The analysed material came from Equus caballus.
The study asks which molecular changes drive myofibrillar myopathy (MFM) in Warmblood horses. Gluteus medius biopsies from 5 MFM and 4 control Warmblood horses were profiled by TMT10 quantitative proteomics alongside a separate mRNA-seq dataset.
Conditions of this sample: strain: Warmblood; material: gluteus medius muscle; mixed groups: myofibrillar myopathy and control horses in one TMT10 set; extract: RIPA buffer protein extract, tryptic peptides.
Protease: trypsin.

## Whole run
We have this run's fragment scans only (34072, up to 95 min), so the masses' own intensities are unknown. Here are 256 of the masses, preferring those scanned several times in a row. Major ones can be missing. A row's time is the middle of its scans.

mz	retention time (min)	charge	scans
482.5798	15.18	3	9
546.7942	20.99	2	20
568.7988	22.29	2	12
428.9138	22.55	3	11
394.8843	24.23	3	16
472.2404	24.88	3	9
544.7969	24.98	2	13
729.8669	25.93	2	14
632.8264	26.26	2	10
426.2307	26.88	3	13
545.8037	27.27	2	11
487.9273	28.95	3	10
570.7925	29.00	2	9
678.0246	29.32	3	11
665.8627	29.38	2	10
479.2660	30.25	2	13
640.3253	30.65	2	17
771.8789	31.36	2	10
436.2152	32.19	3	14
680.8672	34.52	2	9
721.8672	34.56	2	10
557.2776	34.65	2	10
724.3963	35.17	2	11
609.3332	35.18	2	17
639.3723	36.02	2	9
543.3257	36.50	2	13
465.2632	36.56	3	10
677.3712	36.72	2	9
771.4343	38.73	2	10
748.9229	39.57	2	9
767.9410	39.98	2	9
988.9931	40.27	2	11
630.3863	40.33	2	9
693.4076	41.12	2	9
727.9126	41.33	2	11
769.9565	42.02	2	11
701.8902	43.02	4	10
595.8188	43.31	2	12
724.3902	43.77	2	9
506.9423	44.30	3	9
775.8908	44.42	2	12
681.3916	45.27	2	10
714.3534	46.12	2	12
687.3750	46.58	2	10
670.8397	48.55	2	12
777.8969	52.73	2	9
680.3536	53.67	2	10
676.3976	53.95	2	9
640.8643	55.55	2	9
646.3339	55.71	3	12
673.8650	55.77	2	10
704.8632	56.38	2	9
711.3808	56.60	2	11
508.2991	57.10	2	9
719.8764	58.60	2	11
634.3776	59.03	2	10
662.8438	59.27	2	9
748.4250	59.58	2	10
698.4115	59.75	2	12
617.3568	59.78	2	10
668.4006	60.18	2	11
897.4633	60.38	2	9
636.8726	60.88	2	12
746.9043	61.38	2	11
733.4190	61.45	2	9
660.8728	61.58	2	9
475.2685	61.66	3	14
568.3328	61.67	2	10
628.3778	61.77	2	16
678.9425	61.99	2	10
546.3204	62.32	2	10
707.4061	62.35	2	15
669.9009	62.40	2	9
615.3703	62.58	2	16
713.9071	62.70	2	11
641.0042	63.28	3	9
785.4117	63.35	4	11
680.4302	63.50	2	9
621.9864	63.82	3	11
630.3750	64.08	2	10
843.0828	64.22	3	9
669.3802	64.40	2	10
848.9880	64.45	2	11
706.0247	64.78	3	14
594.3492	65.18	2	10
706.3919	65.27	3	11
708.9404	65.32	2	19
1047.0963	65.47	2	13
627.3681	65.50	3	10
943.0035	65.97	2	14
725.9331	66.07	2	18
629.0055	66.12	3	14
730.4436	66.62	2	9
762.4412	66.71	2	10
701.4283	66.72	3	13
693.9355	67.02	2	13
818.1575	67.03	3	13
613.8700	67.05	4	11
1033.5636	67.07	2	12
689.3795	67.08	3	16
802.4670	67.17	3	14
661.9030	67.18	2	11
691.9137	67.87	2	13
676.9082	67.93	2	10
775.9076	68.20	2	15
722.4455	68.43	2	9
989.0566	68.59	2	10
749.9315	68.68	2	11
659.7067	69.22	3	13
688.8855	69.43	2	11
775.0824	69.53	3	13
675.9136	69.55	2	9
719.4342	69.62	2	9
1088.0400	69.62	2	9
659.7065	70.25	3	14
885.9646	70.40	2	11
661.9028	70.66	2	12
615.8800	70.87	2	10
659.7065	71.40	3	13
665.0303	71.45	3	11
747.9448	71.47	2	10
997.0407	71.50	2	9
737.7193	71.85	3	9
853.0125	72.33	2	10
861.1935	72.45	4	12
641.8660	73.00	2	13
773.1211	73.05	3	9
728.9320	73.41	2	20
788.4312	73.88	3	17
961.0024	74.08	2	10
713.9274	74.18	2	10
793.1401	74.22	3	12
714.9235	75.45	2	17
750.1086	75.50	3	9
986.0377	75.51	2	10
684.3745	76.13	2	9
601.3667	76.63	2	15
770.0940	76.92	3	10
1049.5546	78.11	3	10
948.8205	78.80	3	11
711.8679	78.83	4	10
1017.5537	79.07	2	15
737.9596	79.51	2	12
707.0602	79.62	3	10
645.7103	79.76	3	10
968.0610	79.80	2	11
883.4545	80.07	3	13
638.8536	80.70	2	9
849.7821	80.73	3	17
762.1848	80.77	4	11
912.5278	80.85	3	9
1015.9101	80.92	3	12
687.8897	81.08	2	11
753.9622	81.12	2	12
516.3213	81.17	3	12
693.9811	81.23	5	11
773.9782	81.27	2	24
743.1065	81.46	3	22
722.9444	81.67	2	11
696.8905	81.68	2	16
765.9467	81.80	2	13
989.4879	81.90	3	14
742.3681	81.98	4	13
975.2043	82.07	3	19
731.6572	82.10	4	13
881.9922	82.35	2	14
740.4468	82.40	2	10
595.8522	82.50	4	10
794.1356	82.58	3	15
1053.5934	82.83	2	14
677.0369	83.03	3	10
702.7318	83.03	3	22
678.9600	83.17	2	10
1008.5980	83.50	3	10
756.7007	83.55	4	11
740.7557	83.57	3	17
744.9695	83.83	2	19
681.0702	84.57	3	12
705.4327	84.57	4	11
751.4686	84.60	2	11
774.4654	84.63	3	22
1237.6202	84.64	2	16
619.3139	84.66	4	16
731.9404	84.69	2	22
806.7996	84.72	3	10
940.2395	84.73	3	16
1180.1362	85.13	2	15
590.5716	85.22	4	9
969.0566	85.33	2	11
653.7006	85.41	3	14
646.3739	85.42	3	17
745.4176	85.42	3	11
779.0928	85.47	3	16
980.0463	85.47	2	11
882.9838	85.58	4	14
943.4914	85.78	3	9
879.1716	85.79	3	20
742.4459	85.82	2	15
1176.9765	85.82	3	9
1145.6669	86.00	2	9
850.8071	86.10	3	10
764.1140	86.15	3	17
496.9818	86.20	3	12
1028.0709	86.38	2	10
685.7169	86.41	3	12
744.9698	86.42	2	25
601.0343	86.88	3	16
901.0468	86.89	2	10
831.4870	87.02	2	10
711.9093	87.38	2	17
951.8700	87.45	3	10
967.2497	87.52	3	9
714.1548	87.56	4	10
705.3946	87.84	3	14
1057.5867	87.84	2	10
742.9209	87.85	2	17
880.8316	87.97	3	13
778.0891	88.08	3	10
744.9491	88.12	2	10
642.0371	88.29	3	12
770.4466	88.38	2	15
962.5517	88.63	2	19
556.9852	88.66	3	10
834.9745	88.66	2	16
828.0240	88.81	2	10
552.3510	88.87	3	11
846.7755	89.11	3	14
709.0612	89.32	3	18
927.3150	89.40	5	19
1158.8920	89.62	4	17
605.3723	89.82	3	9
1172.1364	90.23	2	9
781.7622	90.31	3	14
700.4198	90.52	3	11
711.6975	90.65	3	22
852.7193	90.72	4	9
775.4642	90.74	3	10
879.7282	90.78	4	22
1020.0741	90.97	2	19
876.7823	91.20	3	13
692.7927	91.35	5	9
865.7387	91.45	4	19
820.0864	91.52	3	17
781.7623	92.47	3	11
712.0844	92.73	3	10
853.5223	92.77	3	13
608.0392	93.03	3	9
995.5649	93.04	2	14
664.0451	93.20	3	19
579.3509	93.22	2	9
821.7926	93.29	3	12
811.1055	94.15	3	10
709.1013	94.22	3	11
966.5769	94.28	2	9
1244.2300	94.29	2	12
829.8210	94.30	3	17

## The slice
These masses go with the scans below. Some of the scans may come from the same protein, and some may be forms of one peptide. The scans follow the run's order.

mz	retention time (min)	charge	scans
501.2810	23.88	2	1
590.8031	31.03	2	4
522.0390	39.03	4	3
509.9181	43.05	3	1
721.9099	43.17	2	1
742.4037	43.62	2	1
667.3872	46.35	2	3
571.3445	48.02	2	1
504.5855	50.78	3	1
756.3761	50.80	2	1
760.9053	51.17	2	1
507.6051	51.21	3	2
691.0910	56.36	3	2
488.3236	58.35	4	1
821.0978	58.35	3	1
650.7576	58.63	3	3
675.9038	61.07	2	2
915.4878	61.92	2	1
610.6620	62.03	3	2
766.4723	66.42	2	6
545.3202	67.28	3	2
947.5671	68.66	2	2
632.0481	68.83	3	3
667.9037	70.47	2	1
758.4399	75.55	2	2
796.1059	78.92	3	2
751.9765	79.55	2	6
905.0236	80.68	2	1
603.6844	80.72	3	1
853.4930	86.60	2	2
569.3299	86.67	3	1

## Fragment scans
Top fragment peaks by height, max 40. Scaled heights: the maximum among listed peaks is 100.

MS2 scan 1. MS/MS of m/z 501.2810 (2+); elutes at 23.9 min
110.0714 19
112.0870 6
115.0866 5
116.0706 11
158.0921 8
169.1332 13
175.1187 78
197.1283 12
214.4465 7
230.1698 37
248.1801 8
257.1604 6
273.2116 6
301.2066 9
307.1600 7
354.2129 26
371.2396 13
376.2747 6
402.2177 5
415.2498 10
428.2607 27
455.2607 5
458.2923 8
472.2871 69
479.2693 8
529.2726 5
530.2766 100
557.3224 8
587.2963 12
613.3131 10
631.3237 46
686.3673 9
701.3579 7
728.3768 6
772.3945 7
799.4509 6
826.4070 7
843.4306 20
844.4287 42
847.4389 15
Fragment ions: 175.1187 (y1), 371.2396 (y3), 472.2871 (y4), 701.3579 (y6), 301.2066 (b1), 415.2498 (b2), 530.2766 (b3), 631.3237 (b4), 728.3768 (b5), 158.0921 (y1-NH3), 257.1604 (y2-NH3), 354.2129 (y3-NH3), 455.2607 (y4-NH3), 613.3131 (b4-H2O), 273.2116 (a1), 169.1332 (PV-CO internal), 197.1283 (PV internal), 112.0870 (immonium R-NH3), 230.1698 (intact tag)
Suggested sequence: (+229.16)-ANDTPVR
Probability: 99%

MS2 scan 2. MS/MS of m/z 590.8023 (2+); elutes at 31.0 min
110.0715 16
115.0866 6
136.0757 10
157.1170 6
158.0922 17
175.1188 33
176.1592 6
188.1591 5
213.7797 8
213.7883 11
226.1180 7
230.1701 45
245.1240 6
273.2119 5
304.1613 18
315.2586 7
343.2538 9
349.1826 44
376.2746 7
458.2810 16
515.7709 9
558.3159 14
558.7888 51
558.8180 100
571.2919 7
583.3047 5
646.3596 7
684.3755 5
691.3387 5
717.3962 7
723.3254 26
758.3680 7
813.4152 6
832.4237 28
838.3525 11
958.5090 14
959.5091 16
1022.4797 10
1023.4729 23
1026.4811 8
Fragment ions: 175.1188 (y1), 349.1826 (y3), 723.3254 (y7), 838.3525 (y8), 343.2538 (b1), 458.2810 (b2), 646.3596 (b4), 717.3962 (b5), 832.4237 (b6), 158.0922 (y1-NH3), 245.1240 (y2-NH3), 315.2586 (a1), 230.1701 (intact tag)
Suggested sequence: (+229.16)-IDTSADSSR
Probability: 99%

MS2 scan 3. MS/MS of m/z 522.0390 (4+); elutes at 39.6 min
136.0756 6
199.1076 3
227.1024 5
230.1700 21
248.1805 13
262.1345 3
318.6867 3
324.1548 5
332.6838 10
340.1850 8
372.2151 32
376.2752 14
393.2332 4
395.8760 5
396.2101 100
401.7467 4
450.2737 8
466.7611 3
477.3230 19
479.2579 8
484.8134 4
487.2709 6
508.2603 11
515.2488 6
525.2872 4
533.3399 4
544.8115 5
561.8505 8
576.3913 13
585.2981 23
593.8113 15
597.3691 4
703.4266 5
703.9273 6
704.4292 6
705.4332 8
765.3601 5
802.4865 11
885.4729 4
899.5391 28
Fragment ions: 376.2752 (y1), 477.3230 (y2), 576.3913 (y3), 705.4332 (y4), 802.4865 (y5), 401.7467 (y5++), 899.5391 (y6), 450.2737 (y6++), 393.2332 (b1), 508.2603 (b2), 332.6838 (b3++), 593.8113 (b8++), 396.2101 (b8+++), 479.2579 (b6-NH3++), 585.2981 (b8-NH3++), 199.1076 (PE-CO internal), 227.1024 (PE internal), 324.1548 (PPE internal), 136.0756 (immonium Y), 230.1700 (intact tag)
Suggested sequence: (+229.16)-YDRPGRPDPPEVTK(+229.16)
Probability: 99%

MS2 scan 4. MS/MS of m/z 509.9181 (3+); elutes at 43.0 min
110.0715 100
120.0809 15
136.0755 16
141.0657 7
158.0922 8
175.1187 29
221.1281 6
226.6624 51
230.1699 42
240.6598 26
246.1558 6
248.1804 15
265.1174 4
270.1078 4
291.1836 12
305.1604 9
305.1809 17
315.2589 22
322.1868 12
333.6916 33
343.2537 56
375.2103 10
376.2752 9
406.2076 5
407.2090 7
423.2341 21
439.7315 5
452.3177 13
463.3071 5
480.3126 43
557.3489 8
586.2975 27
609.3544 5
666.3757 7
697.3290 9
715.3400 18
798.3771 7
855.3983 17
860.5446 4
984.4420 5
Fragment ions: 175.1187 (y1), 322.1868 (y2), 423.2341 (y3), 586.2975 (y4), 715.3400 (y5), 343.2537 (b1), 480.3126 (b2), 240.6598 (b2++), 609.3544 (b3), 305.1809 (b3++), 666.3757 (b4), 333.6916 (b4++), 407.2090 (b5++), 158.0922 (y1-NH3), 305.1604 (y2-NH3), 406.2076 (y3-NH3), 697.3290 (y5-H2O), 798.3771 (y6-CH4SO), 855.3983 (y7-CH4SO), 984.4420 (y8-CH4SO), 315.2589 (a1), 452.3177 (a2), 265.1174 (YT internal), 110.0715 (immonium H), 120.0809 (immonium F), 136.0755 (immonium Y), 230.1699 (intact tag)
Suggested sequence: (+229.16)-LHEGM(+15.99)EYTFR
Probability: 99%

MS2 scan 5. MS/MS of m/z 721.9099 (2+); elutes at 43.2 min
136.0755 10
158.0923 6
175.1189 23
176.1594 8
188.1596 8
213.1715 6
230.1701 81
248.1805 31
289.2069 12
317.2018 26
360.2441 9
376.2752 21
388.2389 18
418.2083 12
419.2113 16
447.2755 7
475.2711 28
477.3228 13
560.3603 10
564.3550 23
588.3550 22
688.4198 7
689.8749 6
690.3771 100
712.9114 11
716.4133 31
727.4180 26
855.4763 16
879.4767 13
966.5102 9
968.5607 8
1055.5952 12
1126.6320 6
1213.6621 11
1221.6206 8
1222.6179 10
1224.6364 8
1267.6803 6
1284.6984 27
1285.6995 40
Fragment ions: 376.2752 (y1), 477.3228 (y2), 564.3550 (y3), 727.4180 (y4), 855.4763 (y5), 968.5607 (y6), 1055.5952 (y7), 1126.6320 (y8), 317.2018 (b1), 388.2389 (b2), 475.2711 (b3), 588.3550 (b4), 716.4133 (b5), 879.4767 (b6), 966.5102 (b7), 289.2069 (a1), 360.2441 (a2), 447.2755 (a3), 560.3603 (a4), 688.4198 (a5), 712.9114 (precursor-H2O++), 136.0755 (immonium Y), 230.1701 (intact tag)
Suggested sequence: (+229.16)-SASLQYSTK(+229.16)
Probability: 99%

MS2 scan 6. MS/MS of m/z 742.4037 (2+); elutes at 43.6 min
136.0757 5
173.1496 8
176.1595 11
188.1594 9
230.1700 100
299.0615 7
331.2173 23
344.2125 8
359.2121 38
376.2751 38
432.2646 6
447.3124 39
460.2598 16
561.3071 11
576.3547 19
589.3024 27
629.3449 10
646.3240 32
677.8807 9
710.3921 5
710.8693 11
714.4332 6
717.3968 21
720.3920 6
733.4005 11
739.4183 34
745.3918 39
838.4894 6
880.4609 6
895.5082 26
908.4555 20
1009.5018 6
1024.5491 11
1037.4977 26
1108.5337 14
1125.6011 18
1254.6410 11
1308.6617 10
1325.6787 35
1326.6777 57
Fragment ions: 376.2751 (y1), 447.3124 (y2), 576.3547 (y3), 739.4183 (y4), 838.4894 (y5), 895.5082 (y6), 1024.5491 (y7), 1125.6011 (y8), 359.2121 (b1), 460.2598 (b2), 589.3024 (b3), 646.3240 (b4), 745.3918 (b5), 908.4555 (b6), 1037.4977 (b7), 1108.5337 (b8), 331.2173 (a1), 432.2646 (a2), 561.3071 (a3), 717.3968 (a5), 880.4609 (a6), 1009.5018 (a7), 733.4005 (precursor-H2O++), 136.0757 (immonium Y), 230.1700 (intact tag)
Suggested sequence: (+229.16)-ETEGVYEAK(+229.16)
Probability: 99%

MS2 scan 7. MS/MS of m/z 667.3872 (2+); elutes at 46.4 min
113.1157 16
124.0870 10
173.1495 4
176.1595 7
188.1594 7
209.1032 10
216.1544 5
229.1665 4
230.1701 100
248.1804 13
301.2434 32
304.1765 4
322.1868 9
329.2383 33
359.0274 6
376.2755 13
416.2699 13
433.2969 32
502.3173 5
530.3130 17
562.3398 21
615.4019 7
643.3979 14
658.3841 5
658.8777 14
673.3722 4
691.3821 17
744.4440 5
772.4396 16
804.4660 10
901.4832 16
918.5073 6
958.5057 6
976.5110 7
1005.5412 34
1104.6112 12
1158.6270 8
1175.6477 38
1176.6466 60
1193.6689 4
Fragment ions: 376.2755 (y1), 433.2969 (y2), 562.3398 (y3), 691.3821 (y4), 804.4660 (y5), 918.5073 (y6), 1005.5412 (y7), 329.2383 (b1), 416.2699 (b2), 530.3130 (b3), 643.3979 (b4), 772.4396 (b5), 901.4832 (b6), 958.5057 (b7), 673.3722 (y4-H2O), 301.2434 (a1), 502.3173 (a3), 615.4019 (a4), 744.4440 (a5), 658.3841 (precursor-H2O++), 658.8777 (precursor-NH3++), 230.1701 (intact tag)
Suggested sequence: (+229.16)-VSNLEEGK(+229.16)
Probability: 99%

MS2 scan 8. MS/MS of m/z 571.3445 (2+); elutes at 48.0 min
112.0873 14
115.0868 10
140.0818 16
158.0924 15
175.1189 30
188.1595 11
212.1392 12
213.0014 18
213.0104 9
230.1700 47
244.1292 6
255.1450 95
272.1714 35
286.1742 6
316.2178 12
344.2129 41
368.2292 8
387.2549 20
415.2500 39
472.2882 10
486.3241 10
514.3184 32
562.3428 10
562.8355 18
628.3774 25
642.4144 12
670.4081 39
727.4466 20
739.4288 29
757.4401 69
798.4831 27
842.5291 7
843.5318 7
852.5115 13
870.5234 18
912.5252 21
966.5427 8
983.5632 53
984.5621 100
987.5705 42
Fragment ions: 175.1189 (y1), 272.1714 (y2), 472.2882 (y4), 628.3774 (y6), 727.4466 (y7), 798.4831 (y8), 344.2129 (b1), 415.2500 (b2), 514.3184 (b3), 670.4081 (b5), 757.4401 (b6), 870.5234 (b7), 158.0924 (y1-NH3), 255.1450 (y2-NH3), 368.2292 (y3-NH3), 739.4288 (b6-H2O), 852.5115 (b7-H2O), 316.2178 (a1), 387.2549 (a2), 486.3241 (a3), 642.4144 (a5), 842.5291 (a7), 562.3428 (precursor-H2O++), 562.8355 (precursor-NH3++), 244.1292 (GVS internal), 112.0873 (immonium R-NH3), 230.1700 (intact tag), 843.5318 (a7 isotope)
Suggested sequence: (+229.16)-NAVGVSLPR
Probability: 99%

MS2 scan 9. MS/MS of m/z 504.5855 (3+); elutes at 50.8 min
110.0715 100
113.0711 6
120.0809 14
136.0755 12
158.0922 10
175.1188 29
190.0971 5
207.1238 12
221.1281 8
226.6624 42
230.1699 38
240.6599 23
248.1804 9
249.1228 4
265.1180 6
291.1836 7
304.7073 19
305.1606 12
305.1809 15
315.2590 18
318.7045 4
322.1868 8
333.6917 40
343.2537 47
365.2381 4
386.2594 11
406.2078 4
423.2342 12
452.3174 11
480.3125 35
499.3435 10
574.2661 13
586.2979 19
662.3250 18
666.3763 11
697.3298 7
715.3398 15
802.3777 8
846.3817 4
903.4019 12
Against scan 4, this peptide measures about 16.00 Da lighter. The peaks in common include that scan's b3++, b4, b4++, y1, y2, y3, y4 and y5.
Fragment ions: 175.1188 (y1), 322.1868 (y2), 423.2342 (y3), 586.2979 (y4), 715.3398 (y5), 846.3817 (y6), 903.4019 (y7), 343.2537 (b1), 480.3125 (b2), 240.6599 (b2++), 305.1809 (b3++), 666.3763 (b4), 333.6917 (b4++), 158.0922 (y1-NH3), 305.1606 (y2-NH3), 406.2078 (y3-NH3), 697.3298 (y5-H2O), 315.2590 (a1), 452.3174 (a2), 221.1281 (TF-CO internal), 249.1228 (TF internal), 265.1180 (YT internal), 110.0715 (immonium H), 120.0809 (immonium F), 136.0755 (immonium Y), 230.1699 (intact tag)
Suggested sequence: (+229.16)-LHEGMEYTFR
Probability: 99%

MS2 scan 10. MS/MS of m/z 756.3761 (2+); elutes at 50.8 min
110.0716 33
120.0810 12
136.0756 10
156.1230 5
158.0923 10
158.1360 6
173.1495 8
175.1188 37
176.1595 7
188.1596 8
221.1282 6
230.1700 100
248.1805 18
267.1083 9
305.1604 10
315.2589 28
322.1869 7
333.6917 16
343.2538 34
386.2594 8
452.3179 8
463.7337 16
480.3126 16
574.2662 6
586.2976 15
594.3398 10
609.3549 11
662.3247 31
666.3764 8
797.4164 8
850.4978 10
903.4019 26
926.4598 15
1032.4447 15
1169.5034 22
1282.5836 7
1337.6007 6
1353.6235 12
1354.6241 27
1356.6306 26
The same neutral mass as scan 9, at another charge and at about the same time. Shared peaks include scan 9's b1, b2, b4, y1, y2, y4 and y7.
Fragment ions: 175.1188 (y1), 322.1869 (y2), 586.2976 (y4), 903.4019 (y7), 1032.4447 (y8), 1169.5034 (y9), 343.2538 (b1), 480.3126 (b2), 609.3549 (b3), 666.3764 (b4), 797.4164 (b5), 926.4598 (b6), 463.7337 (b6++), 158.0923 (y1-NH3), 305.1604 (y2-NH3), 315.2589 (a1), 452.3179 (a2), 267.1083 (HE internal), 110.0716 (immonium H), 120.0810 (immonium F), 136.0756 (immonium Y), 230.1700 (intact tag)
Suggested sequence: (+229.16)-LHEGMEYTFR
Probability: 99%

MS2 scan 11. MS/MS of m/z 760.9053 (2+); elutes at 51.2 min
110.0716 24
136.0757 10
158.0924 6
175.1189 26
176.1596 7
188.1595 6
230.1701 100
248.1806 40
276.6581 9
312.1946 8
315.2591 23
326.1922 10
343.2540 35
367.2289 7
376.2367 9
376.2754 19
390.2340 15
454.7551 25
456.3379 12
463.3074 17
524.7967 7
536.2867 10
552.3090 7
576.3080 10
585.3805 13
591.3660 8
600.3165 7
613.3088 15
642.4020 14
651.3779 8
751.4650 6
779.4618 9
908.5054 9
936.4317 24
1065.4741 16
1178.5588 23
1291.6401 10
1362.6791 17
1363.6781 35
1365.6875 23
Fragment ions: 175.1189 (y1), 613.3088 (y4), 936.4317 (y7), 1065.4741 (y8), 1178.5588 (y9), 343.2540 (b1), 456.3379 (b2), 585.3805 (b3), 642.4020 (b4), 779.4618 (b5), 390.2340 (b5++), 908.5054 (b6), 454.7551 (b6++), 536.2867 (b7++), 600.3165 (b8++), 158.0924 (y1-NH3), 315.2591 (a1), 751.4650 (a5), 110.0716 (immonium H), 136.0757 (immonium Y), 230.1701 (intact tag)
Suggested sequence: (+229.16)-LIEGHEYQFR
Probability: 99%

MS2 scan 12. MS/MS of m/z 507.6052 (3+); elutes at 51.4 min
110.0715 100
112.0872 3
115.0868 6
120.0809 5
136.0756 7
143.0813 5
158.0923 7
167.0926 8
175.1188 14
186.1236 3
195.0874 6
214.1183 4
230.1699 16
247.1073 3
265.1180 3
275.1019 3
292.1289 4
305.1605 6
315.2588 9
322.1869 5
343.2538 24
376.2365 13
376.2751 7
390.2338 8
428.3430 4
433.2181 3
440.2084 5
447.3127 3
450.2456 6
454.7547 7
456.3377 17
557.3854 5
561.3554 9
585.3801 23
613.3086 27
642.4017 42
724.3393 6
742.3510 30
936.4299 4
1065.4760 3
Same neutral mass as scan 11, at another charge and at about the same time. The peaks in common include that scan's b3, b4, b5++, b6++, y1, y4, y7 and y8.
Fragment ions: 175.1188 (y1), 322.1869 (y2), 450.2456 (y3), 613.3086 (y4), 742.3510 (y5), 440.2084 (y6++), 936.4299 (y7), 1065.4760 (y8), 343.2538 (b1), 456.3377 (b2), 585.3801 (b3), 642.4017 (b4), 390.2338 (b5++), 454.7547 (b6++), 158.0923 (y1-NH3), 305.1605 (y2-NH3), 433.2181 (y3-NH3), 724.3393 (y5-H2O), 315.2588 (a1), 428.3430 (a2), 557.3854 (a3), 167.0926 (GH-CO internal), 195.0874 (GH internal), 292.1289 (YQ internal), 110.0715 (immonium H), 112.0872 (immonium R-NH3), 120.0809 (immonium F), 136.0756 (immonium Y), 230.1699 (intact tag)
Suggested sequence: (+229.16)-LIEGHEYQFR
Probability: 99%

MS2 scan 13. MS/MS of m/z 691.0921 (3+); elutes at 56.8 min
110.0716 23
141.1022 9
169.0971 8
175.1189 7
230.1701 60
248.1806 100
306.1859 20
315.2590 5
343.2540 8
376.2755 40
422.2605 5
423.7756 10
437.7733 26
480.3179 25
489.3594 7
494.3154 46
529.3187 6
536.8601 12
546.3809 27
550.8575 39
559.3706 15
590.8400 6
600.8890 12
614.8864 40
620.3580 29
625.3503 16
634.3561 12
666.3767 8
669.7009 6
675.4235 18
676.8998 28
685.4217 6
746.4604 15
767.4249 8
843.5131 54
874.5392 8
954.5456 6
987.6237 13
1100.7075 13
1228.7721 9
Fragment ions: 376.2755 (y1), 489.3594 (y2), 546.3809 (y3), 675.4235 (y4), 746.4604 (y5), 843.5131 (y6), 422.2605 (y6++), 874.5392 (b4), 437.7733 (b4++), 987.6237 (b5), 494.3154 (b5++), 1100.7075 (b6), 550.8575 (b6++), 1228.7721 (b7), 614.8864 (b7++), 954.5456 (y7-NH3), 685.4217 (precursor-NH3+++), 141.1022 (PA-CO internal), 169.0971 (PA internal), 230.1701 (intact tag)
Suggested sequence: (+229.16)-K(+229.16)EGTLLQPAEGIK(+229.16)
Probability: 99%

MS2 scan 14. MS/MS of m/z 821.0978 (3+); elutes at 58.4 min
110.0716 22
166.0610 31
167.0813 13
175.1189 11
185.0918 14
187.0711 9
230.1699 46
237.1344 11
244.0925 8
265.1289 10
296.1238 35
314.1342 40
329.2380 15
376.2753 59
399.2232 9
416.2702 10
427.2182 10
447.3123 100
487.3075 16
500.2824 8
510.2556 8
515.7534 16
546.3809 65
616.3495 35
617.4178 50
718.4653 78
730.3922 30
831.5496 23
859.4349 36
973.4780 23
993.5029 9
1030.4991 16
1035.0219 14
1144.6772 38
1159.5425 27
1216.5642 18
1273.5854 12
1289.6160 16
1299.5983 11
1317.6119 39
Fragment ions: 376.2753 (y1), 447.3123 (y2), 546.3809 (y3), 617.4178 (y4), 718.4653 (y5), 831.5496 (y6), 1144.6772 (y9), 329.2380 (b1), 416.2702 (b2), 487.3075 (b3), 616.3495 (b4), 730.3922 (b5), 859.4349 (b6), 973.4780 (b7), 1030.4991 (b8), 1159.5425 (b9), 1216.5642 (b10), 1317.6119 (b11), 1299.5983 (b11-H2O), 1289.6160 (a11), 167.0813 (PS-H2O internal), 185.0918 (PS internal), 187.0711 (GE internal), 244.0925 (EN internal), 296.1238 (PSE-H2O internal), 314.1342 (PSE internal), 427.2182 (PSEI internal), 230.1699 (intact tag)
Suggested sequence: (+229.16)-VSAENENGEGTPSEITAVAK(+229.16)
Probability: 99%

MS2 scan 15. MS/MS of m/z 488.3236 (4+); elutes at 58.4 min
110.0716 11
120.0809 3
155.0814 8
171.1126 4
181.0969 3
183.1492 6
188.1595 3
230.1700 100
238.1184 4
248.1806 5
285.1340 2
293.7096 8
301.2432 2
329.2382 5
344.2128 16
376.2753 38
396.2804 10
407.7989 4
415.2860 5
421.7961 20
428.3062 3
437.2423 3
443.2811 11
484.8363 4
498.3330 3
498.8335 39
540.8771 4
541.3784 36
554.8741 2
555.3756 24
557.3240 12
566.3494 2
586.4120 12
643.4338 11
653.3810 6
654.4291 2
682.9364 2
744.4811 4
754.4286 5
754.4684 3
Fragment ions: 376.2753 (y1), 586.4120 (y3), 293.7096 (y3++), 643.4338 (y4), 744.4811 (y5), 329.2382 (b1), 428.3062 (b2), 421.7961 (b4++), 498.8335 (b6++), 555.3756 (b7++), 654.4291 (b9++), 682.9364 (b10++), 301.2432 (a1), 230.1700 (intact tag)
Suggested sequence: (+229.16)-VVGK(+229.16)PGIPTGPIK(+229.16)
Probability: 99%

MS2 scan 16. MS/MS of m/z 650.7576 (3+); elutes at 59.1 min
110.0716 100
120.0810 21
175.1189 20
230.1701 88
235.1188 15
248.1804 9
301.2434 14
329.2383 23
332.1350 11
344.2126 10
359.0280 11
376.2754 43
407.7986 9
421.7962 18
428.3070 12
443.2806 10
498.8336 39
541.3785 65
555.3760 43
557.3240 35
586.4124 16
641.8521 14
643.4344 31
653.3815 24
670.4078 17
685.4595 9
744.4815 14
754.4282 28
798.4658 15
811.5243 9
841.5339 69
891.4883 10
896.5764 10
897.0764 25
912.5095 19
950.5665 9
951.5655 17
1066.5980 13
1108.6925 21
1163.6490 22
The same neutral mass as scan 15, at another charge. Recurring here: scan 15's b2, b4++, b6++, b7++, y1, y3, y4 and y5.
Fragment ions: 376.2754 (y1), 586.4124 (y3), 643.4344 (y4), 744.4815 (y5), 841.5339 (y6), 1108.6925 (y9), 811.5243 (y12++), 329.2383 (b1), 428.3070 (b2), 421.7962 (b4++), 498.8336 (b6++), 555.3760 (b7++), 301.2434 (a1), 230.1701 (intact tag)
Suggested sequence: (+229.16)-VVGK(+229.16)PGIPTGPIK(+229.16)
Probability: 99%

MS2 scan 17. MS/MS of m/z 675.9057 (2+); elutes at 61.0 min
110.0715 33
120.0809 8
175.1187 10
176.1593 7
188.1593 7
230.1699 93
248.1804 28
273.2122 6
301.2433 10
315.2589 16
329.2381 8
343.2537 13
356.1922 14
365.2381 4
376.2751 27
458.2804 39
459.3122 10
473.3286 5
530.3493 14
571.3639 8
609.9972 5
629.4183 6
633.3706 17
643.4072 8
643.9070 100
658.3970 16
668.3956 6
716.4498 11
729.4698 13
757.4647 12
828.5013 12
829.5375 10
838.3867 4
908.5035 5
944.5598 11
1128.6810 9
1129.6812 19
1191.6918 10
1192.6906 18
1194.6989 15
Fragment ions: 376.2751 (y1), 343.2537 (b1), 458.2804 (b2), 571.3639 (b3), 658.3970 (b4), 757.4647 (b5), 828.5013 (b6), 459.3122 (y2-CH4SO), 530.3493 (y3-CH4SO), 629.4183 (y4-CH4SO), 716.4498 (y5-CH4SO), 829.5375 (y6-CH4SO), 944.5598 (y7-CH4SO), 315.2589 (a1), 729.4698 (a5), 643.9070 (precursor-CH4SO++), 230.1699 (intact tag)
Suggested sequence: (+229.16)-IDLSVAM(+15.99)K(+229.16)
Probability: 99%

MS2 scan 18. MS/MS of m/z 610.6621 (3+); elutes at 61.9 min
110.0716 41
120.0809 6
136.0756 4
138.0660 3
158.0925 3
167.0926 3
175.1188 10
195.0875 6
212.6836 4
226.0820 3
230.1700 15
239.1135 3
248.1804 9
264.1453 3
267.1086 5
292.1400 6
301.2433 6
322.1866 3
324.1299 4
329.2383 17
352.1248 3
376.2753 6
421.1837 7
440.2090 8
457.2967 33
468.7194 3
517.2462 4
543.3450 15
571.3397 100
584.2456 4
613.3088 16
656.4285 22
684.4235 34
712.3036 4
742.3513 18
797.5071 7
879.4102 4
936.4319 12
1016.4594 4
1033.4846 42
Fragment ions: 175.1188 (y1), 322.1866 (y2), 613.3088 (y4), 742.3513 (y5), 879.4102 (y6), 440.2090 (y6++), 936.4319 (y7), 468.7194 (y7++), 1033.4846 (y8), 517.2462 (y8++), 329.2383 (b1), 457.2967 (b2), 571.3397 (b3), 684.4235 (b4), 797.5071 (b5), 158.0925 (y1-NH3), 1016.4594 (y8-NH3), 301.2433 (a1), 543.3450 (a3), 656.4285 (a4), 167.0926 (GH-CO internal), 195.0875 (GH internal), 239.1135 (HE-CO internal), 267.1086 (HE internal), 292.1400 (PGH internal), 324.1299 (GHE internal), 421.1837 (PGHE internal), 584.2456 (PGHEY internal), 712.3036 (PGHEYQ internal), 110.0716 (immonium H), 120.0809 (immonium F), 136.0756 (immonium Y), 230.1700 (intact tag)
Suggested sequence: (+229.16)-VQNLLPGHEYQFR
Probability: 99%

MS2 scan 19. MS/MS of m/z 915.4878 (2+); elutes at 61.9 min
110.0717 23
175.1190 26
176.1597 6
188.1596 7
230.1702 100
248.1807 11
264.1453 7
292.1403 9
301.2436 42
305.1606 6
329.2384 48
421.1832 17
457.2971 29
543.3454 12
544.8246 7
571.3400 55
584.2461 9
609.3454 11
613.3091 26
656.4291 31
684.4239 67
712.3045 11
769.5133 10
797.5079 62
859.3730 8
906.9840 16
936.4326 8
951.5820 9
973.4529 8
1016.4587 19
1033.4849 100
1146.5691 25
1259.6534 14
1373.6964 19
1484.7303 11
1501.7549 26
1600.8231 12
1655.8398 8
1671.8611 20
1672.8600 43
Same neutral mass as scan 18, at another charge and at about the same time. Recurring here: scan 18's b2, b3, b4, b5, y1, y4, y7 and y8.
Fragment ions: 175.1190 (y1), 613.3091 (y4), 936.4326 (y7), 1033.4849 (y8), 1146.5691 (y9), 1259.6534 (y10), 1373.6964 (y11), 1501.7549 (y12), 329.2384 (b1), 457.2971 (b2), 571.3400 (b3), 684.4239 (b4), 797.5079 (b5), 951.5820 (b7), 544.8246 (b8++), 609.3454 (b9++), 305.1606 (y2-NH3), 1016.4587 (y8-NH3), 1484.7303 (y12-NH3), 301.2436 (a1), 543.3454 (a3), 656.4291 (a4), 769.5133 (a5), 906.9840 (precursor-NH3++), 292.1403 (PGH internal), 421.1832 (PGHE internal), 584.2461 (PGHEY internal), 712.3045 (PGHEYQ internal), 110.0717 (immonium H), 230.1702 (intact tag)
Suggested sequence: (+229.16)-VQNLLPGHEYQFR
Probability: 99%

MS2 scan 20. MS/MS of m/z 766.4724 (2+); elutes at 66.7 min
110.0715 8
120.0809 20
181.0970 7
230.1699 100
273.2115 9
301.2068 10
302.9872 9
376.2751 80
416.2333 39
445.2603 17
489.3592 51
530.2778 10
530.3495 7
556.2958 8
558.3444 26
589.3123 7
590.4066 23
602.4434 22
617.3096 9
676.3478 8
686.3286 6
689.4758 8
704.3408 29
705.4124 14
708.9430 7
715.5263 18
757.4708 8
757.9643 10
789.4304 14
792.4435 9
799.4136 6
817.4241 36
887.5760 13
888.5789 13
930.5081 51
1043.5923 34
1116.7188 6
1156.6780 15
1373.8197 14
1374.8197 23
Fragment ions: 376.2751 (y1), 489.3592 (y2), 602.4434 (y3), 715.5263 (y4), 1116.7188 (y8), 301.2068 (b1), 416.2333 (b2), 530.2778 (b3), 617.3096 (b4), 704.3408 (b5), 817.4241 (b6), 930.5081 (b7), 1043.5923 (b8), 1156.6780 (b9), 686.3286 (b5-H2O), 799.4136 (b6-H2O), 273.2115 (a1), 589.3123 (a4), 676.3478 (a5), 789.4304 (a6), 757.4708 (precursor-H2O++), 757.9643 (precursor-NH3++), 230.1699 (intact tag)
Suggested sequence: (+229.16)-ADNSSILIIK(+229.16)
Probability: 99%
Likely co-fragmented peptide: (+229.16)-SQIFSTASDNQPTVTIK(+229.16) (3+), giving 445.2603 (b2), 558.3444 (b3), 590.4066 (y3), 689.4758 (y4), 705.4124 (b4), 792.4435 (b5), 887.5760 (y6)

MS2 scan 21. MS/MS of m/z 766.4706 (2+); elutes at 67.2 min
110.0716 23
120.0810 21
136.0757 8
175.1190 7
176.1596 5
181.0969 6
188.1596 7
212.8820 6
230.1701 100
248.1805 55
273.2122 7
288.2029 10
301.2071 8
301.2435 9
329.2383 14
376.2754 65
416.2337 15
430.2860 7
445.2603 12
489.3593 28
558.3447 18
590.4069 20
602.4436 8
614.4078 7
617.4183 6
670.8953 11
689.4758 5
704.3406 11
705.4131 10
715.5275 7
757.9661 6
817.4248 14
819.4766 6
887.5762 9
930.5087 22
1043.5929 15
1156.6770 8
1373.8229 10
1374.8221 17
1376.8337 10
Same precursor as scan 20 and at about the same time. The peaks in common include scan 20's b6, b7, b8, b9, y1, y2, y3 and y4.
Fragment ions: 376.2754 (y1), 489.3593 (y2), 602.4436 (y3), 715.5275 (y4), 301.2071 (b1), 416.2337 (b2), 704.3406 (b5), 817.4248 (b6), 930.5087 (b7), 1043.5929 (b8), 1156.6770 (b9), 273.2122 (a1), 757.9661 (precursor-NH3++), 230.1701 (intact tag)
Suggested sequence: (+229.16)-ADNSSILIIK(+229.16)
Probability: 99%
Likely co-fragmented peptide: (+229.16)-SQIFSTASDNQPTVTIK(+229.16) (3+), giving 445.2603 (b2), 558.3447 (b3), 590.4069 (y3), 689.4758 (y4), 705.4131 (b4), 887.5762 (y6)

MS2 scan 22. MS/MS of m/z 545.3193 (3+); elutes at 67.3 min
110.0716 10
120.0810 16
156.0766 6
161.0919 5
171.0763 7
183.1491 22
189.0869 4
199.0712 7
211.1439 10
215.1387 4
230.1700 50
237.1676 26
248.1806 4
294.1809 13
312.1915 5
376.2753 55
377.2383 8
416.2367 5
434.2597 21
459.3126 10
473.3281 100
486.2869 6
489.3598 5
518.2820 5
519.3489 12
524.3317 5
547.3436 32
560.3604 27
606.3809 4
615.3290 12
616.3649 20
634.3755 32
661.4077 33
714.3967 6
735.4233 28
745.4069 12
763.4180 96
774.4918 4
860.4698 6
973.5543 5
Fragment ions: 376.2753 (y1), 473.3281 (y2), 237.1676 (y2++), 560.3604 (y3), 661.4077 (y4), 774.4918 (y5), 377.2383 (b1), 434.2597 (b2), 547.3436 (b3), 634.3755 (b4), 763.4180 (b5), 860.4698 (b6), 973.5543 (b7), 616.3649 (b4-H2O), 745.4069 (b5-H2O), 519.3489 (a3), 606.3809 (a4), 735.4233 (a5), 161.0919 (TS-CO internal), 171.0763 (TS-H2O internal), 183.1491 (PL-CO internal), 189.0869 (TS internal), 211.1439 (PL internal), 215.1387 (LT internal), 294.1809 (PLT-H2O internal), 312.1915 (PLT internal), 120.0810 (immonium F), 230.1700 (intact tag)
Suggested sequence: (+229.16)-FGISEPLTSPK(+229.16)
Probability: 99%

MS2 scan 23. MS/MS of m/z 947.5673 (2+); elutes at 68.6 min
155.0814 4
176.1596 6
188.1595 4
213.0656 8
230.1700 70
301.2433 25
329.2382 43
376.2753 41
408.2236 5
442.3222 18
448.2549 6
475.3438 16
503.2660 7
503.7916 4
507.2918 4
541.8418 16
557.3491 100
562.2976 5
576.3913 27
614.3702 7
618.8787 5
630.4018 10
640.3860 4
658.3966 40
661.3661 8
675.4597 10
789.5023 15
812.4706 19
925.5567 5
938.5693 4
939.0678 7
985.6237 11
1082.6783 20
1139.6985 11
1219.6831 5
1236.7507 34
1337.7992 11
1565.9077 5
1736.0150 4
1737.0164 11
Fragment ions: 376.2753 (y1), 475.3438 (y2), 576.3913 (y3), 675.4597 (y4), 789.5023 (y5), 985.6237 (y7), 1082.6783 (y8), 541.8418 (y8++), 1139.6985 (y9), 1236.7507 (y10), 618.8787 (y10++), 1337.7992 (y11), 1565.9077 (y13), 329.2382 (b1), 442.3222 (b2), 557.3491 (b3), 658.3966 (b4), 812.4706 (b6), 1219.6831 (b10), 640.3860 (b4-H2O), 301.2433 (a1), 630.4018 (a4), 938.5693 (precursor-H2O++), 939.0678 (precursor-NH3++), 155.0814 (PG internal), 408.2236 (PPVN internal), 448.2549 (PGPPV internal), 507.2918 (PPVNV internal), 562.2976 (PGPPVN internal), 230.1700 (intact tag)
Suggested sequence: (+229.16)-VLDTPGPPVNVTVK(+229.16)
Probability: 99%

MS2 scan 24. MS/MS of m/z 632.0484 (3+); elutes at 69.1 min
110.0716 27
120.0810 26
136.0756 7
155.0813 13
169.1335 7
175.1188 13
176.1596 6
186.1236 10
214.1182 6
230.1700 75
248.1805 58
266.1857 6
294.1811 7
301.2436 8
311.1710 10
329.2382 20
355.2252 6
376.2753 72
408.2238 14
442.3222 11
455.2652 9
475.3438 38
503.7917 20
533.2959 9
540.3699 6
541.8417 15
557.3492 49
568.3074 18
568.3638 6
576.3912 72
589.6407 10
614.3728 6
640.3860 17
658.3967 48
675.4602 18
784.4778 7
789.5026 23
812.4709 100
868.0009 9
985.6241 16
Same neutral mass as scan 23, at another charge and at about the same time. The peaks in common include scan 23's b6, y1, y2, y3, y4, y5, y7 and y8++.
Fragment ions: 376.2753 (y1), 475.3438 (y2), 576.3912 (y3), 675.4602 (y4), 789.5026 (y5), 985.6241 (y7), 541.8417 (y8++), 329.2382 (b1), 442.3222 (b2), 557.3492 (b3), 658.3967 (b4), 812.4709 (b6), 640.3860 (b4-H2O), 301.2436 (a1), 784.4778 (a6), 155.0813 (PG internal), 186.1236 (VN-CO internal), 214.1182 (VN internal), 294.1811 (PPV internal), 311.1710 (PVN internal), 408.2238 (PPVN internal), 230.1700 (intact tag)
Suggested sequence: (+229.16)-VLDTPGPPVNVTVK(+229.16)
Probability: 99%

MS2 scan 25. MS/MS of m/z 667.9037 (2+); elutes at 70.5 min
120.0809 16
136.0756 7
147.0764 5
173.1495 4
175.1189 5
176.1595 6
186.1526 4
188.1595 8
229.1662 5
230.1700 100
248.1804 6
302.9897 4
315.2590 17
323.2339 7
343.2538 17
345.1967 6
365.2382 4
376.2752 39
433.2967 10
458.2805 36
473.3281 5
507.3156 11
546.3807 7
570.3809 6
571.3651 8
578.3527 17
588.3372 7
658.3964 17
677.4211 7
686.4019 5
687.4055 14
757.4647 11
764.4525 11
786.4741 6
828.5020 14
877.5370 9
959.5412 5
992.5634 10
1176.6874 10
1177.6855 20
Relative to scan 17, the neutral mass is about 16.00 Da lighter. Recurring here: scan 17's b1, b2, b3, b4, b5, b6 and y1.
Fragment ions: 376.2752 (y1), 507.3156 (y2), 578.3527 (y3), 677.4211 (y4), 764.4525 (y5), 877.5370 (y6), 992.5634 (y7), 343.2538 (b1), 458.2805 (b2), 571.3651 (b3), 658.3964 (b4), 757.4647 (b5), 828.5020 (b6), 959.5412 (b7), 315.2590 (a1), 230.1700 (intact tag)
Suggested sequence: (+229.16)-IDLSVAMK(+229.16)
Probability: 99%
Likely co-fragmented peptide: (+229.16)-AMGVVVATGVNTEIGK(+229.16) (3+), giving 433.2967 (y2), 546.3807 (y3), 588.3372 (b4), 687.4055 (b5), 786.4741 (b6)

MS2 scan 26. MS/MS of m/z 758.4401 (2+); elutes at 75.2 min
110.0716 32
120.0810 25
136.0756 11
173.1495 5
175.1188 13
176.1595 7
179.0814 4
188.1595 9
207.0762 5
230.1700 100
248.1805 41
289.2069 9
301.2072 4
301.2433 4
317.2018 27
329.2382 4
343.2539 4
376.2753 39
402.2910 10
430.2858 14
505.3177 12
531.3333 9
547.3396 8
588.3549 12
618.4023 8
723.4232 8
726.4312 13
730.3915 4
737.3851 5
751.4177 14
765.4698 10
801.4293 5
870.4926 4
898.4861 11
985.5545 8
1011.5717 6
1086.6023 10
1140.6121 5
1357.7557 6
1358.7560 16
Fragment ions: 376.2753 (y1), 505.3177 (y2), 618.4023 (y3), 765.4698 (y4), 985.5545 (y6), 1086.6023 (y7), 317.2018 (b1), 430.2858 (b2), 531.3333 (b3), 588.3549 (b4), 751.4177 (b5), 898.4861 (b6), 1011.5717 (b7), 1140.6121 (b8), 289.2069 (a1), 402.2910 (a2), 723.4232 (a5), 870.4926 (a6), 120.0810 (immonium F), 136.0756 (immonium Y), 230.1700 (intact tag)
Suggested sequence: (+229.16)-SITGYFLEK(+229.16)
Probability: 99%

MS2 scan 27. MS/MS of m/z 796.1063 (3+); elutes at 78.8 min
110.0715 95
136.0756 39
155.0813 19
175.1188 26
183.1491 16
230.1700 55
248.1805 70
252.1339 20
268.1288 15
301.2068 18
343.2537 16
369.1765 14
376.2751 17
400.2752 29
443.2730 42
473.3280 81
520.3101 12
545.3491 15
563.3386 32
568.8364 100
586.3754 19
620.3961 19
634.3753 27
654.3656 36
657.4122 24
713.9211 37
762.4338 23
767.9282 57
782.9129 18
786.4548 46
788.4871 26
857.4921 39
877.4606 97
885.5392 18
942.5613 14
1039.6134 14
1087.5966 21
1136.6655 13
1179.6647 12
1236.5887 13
Fragment ions: 376.2751 (y1), 473.3280 (y2), 620.3961 (y3), 788.4871 (y5), 885.5392 (y6), 443.2730 (y6++), 942.5613 (y7), 1039.6134 (y8), 520.3101 (y8++), 1136.6655 (y9), 568.8364 (y9++), 301.2068 (b1), 400.2752 (b2), 563.3386 (b3), 634.3753 (b4), 762.4338 (b5), 877.4606 (b6), 1087.5966 (b8), 155.0813 (PG internal), 252.1339 (PPG internal), 136.0756 (immonium Y), 230.1700 (intact tag)
Suggested sequence: (+229.16)-AVYAQDPLYPPGPPAFPK(+229.16)
Probability: 99%

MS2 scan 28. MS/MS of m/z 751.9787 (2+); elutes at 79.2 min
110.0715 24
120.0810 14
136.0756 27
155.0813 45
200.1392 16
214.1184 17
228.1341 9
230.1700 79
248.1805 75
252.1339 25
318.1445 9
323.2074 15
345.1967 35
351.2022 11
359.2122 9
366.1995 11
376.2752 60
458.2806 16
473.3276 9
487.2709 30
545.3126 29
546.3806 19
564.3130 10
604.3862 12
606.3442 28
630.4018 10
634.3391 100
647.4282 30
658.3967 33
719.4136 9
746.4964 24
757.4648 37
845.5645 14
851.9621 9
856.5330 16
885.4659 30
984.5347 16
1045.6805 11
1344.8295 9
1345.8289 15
Fragment ions: 376.2752 (y1), 546.3806 (y3), 647.4282 (y4), 746.4964 (y5), 845.5645 (y6), 1045.6805 (y8), 345.1967 (b1), 458.2806 (b2), 545.3126 (b3), 658.3967 (b4), 757.4648 (b5), 856.5330 (b6), 630.4018 (y4-NH3), 230.1700 (intact tag)
Suggested sequence: (+229.16)-DLSLVVTGLK(+229.16)
Probability: 99%

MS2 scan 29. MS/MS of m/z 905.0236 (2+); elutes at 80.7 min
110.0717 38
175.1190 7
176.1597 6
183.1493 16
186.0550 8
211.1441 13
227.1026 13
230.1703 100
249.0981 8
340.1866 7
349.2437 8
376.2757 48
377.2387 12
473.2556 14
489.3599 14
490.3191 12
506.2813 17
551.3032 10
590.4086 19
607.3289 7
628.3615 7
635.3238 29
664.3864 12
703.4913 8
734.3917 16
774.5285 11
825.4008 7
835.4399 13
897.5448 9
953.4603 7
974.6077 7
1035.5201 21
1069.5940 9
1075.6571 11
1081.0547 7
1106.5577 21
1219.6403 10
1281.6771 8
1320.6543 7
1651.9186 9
Fragment ions: 376.2757 (y1), 489.3599 (y2), 590.4086 (y3), 703.4913 (y4), 774.5285 (y5), 974.6077 (y7), 1075.6571 (y8), 377.2387 (b1), 506.2813 (b2), 635.3238 (b3), 734.3917 (b4), 835.4399 (b5), 1035.5201 (b7), 1106.5577 (b8), 1219.6403 (b9), 349.2437 (a1), 607.3289 (a3), 230.1703 (intact tag)
Suggested sequence: (+229.16)-FEEVTAEAITLK(+229.16)
Probability: 99%

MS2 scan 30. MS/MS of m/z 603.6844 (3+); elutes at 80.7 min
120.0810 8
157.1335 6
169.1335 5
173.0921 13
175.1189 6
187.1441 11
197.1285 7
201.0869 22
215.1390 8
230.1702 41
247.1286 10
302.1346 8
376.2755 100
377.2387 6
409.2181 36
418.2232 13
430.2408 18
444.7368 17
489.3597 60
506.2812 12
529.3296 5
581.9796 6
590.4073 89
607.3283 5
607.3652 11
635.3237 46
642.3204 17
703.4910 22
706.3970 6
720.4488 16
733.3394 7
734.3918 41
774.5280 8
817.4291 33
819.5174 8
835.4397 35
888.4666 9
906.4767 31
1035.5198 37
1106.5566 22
Same neutral mass as scan 29, in a different charge state and at about the same time. The peaks in common include scan 29's b5, b7, b8, y1, y2, y3, y4 and y5.
Fragment ions: 376.2755 (y1), 489.3597 (y2), 590.4073 (y3), 703.4910 (y4), 774.5280 (y5), 377.2387 (b1), 506.2812 (b2), 635.3237 (b3), 734.3918 (b4), 835.4397 (b5), 906.4767 (b6), 1035.5198 (b7), 1106.5566 (b8), 529.3296 (y8-H2O++), 817.4291 (b5-H2O), 888.4666 (b6-H2O), 607.3283 (a3), 706.3970 (a4), 173.0921 (TA internal), 187.1441 (IT-CO internal), 197.1285 (IT-H2O internal), 201.0869 (AE internal), 215.1390 (IT internal), 302.1346 (TAE internal), 120.0810 (immonium F), 230.1702 (intact tag)
Suggested sequence: (+229.16)-FEEVTAEAITLK(+229.16)
Probability: 99%

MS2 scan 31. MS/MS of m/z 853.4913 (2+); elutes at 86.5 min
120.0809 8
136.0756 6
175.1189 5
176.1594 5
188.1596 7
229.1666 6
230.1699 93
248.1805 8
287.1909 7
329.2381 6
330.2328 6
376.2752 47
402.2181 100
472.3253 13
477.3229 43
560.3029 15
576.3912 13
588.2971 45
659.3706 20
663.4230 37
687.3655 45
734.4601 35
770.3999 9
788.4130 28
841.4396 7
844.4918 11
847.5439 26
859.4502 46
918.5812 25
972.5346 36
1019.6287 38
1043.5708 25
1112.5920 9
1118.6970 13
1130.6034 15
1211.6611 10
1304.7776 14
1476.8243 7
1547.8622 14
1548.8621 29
Fragment ions: 376.2752 (y1), 477.3229 (y2), 576.3912 (y3), 663.4230 (y4), 734.4601 (y5), 847.5439 (y6), 918.5812 (y7), 1019.6287 (y8), 1118.6970 (y9), 1304.7776 (y10), 287.1909 (b1), 402.2181 (b2), 588.2971 (b3), 687.3655 (b4), 788.4130 (b5), 859.4502 (b6), 972.5346 (b7), 1043.5708 (b8), 1130.6034 (b9), 770.3999 (b5-H2O), 841.4396 (b6-H2O), 1112.5920 (b9-H2O), 1211.6611 (b10-H2O), 560.3029 (a3), 659.3706 (a4), 844.4918 (precursor-H2O++), 230.1699 (intact tag)
Suggested sequence: (+229.16)-GDWVTALASVTK(+229.16)
Probability: 99%

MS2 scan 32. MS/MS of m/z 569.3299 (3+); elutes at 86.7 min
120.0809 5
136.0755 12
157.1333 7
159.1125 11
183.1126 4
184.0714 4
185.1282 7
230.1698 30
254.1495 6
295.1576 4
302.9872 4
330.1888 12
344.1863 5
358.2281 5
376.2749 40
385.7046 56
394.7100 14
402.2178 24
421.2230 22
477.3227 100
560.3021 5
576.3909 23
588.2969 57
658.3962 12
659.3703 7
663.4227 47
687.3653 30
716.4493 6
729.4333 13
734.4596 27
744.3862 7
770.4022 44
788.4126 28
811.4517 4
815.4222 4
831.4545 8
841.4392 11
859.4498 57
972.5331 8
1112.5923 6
Same neutral mass as scan 31, at another charge and at about the same time. Recurring here: scan 31's b5, b6, b7, y1, y2, y3, y4 and y5.
Fragment ions: 376.2749 (y1), 477.3227 (y2), 576.3909 (y3), 663.4227 (y4), 734.4596 (y5), 402.2178 (b2), 588.2969 (b3), 687.3653 (b4), 788.4126 (b5), 859.4498 (b6), 972.5331 (b7), 716.4493 (y5-H2O), 770.4022 (b5-H2O), 841.4392 (b6-H2O), 1112.5923 (b9-H2O), 560.3021 (a3), 659.3703 (a4), 831.4545 (a6), 157.1333 (AL-CO internal), 185.1282 (AL internal), 230.1698 (intact tag)
Suggested sequence: (+229.16)-GDWVTALASVTK(+229.16)
Probability: 99%

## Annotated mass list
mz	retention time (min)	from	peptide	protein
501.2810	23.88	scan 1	(+229.16)-ANDTPVR	TTN
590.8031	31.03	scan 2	(+229.16)-IDTSADSSR	TTN
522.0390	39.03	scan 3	(+229.16)-YDRPGRPDPPEVTK(+229.16)	TTN
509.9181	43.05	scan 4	(+229.16)-LHEGM(+15.99)EYTFR	TTN
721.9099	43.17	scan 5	(+229.16)-SASLQYSTK(+229.16)	TTN
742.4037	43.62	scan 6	(+229.16)-ETEGVYEAK(+229.16)	TTN
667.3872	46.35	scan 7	(+229.16)-VSNLEEGK(+229.16)	TTN
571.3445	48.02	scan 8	(+229.16)-NAVGVSLPR	TTN
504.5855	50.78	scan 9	(+229.16)-LHEGMEYTFR	TTN
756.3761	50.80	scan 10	(+229.16)-LHEGMEYTFR	TTN
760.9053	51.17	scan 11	(+229.16)-LIEGHEYQFR	TTN
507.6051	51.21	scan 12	(+229.16)-LIEGHEYQFR	TTN
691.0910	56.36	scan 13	(+229.16)-K(+229.16)EGTLLQPAEGIK(+229.16)	TTN
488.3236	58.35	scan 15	(+229.16)-VVGK(+229.16)PGIPTGPIK(+229.16)	TTN
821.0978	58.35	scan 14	(+229.16)-VSAENENGEGTPSEITAVAK(+229.16)	TTN
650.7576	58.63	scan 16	(+229.16)-VVGK(+229.16)PGIPTGPIK(+229.16)	TTN
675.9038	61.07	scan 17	(+229.16)-IDLSVAM(+15.99)K(+229.16)	TTN
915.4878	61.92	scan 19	(+229.16)-VQNLLPGHEYQFR	TTN
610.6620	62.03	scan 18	(+229.16)-VQNLLPGHEYQFR	TTN
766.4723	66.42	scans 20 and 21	(+229.16)-ADNSSILIIK(+229.16)	TTN
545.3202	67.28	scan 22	(+229.16)-FGISEPLTSPK(+229.16)	TTN
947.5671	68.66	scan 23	(+229.16)-VLDTPGPPVNVTVK(+229.16)	TTN
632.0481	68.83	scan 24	(+229.16)-VLDTPGPPVNVTVK(+229.16)	TTN
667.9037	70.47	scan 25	(+229.16)-IDLSVAMK(+229.16)	TTN
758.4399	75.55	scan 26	(+229.16)-SITGYFLEK(+229.16)	TTN
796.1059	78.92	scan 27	(+229.16)-AVYAQDPLYPPGPPAFPK(+229.16)	TTN
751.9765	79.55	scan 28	(+229.16)-DLSLVVTGLK(+229.16)	TTN
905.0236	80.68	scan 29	(+229.16)-FEEVTAEAITLK(+229.16)	TTN
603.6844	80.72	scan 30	(+229.16)-FEEVTAEAITLK(+229.16)	TTN
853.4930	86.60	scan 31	(+229.16)-GDWVTALASVTK(+229.16)	TTN
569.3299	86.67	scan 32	(+229.16)-GDWVTALASVTK(+229.16)	TTN

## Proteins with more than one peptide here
- Scans 1, 2, 3, 4, 5, 6, 7, 8, 9, 10, 11, 12, 13, 14, 15, 16, 17, 18, 19, 20, 21, 22, 23, 24, 25, 26, 27, 28, 29, 30, 31 and 32: 22 peptides of Titin (TTN, A0A9L0SSX3). These scans cover residues 18184-18192, 18325-18338, 18358-18366, 18389-18401, 18787-18796, 18809-18826, 18882-18891, 18969-18980, 19004-19014, 19073-19079, 19227-19234, 19263-19275, 19384-19393, 19511-19528, 19715-19728, 19779-19786, 19867-19875, 19887-19906, 20004-20028 and 20072-20081 of its 33401 residues.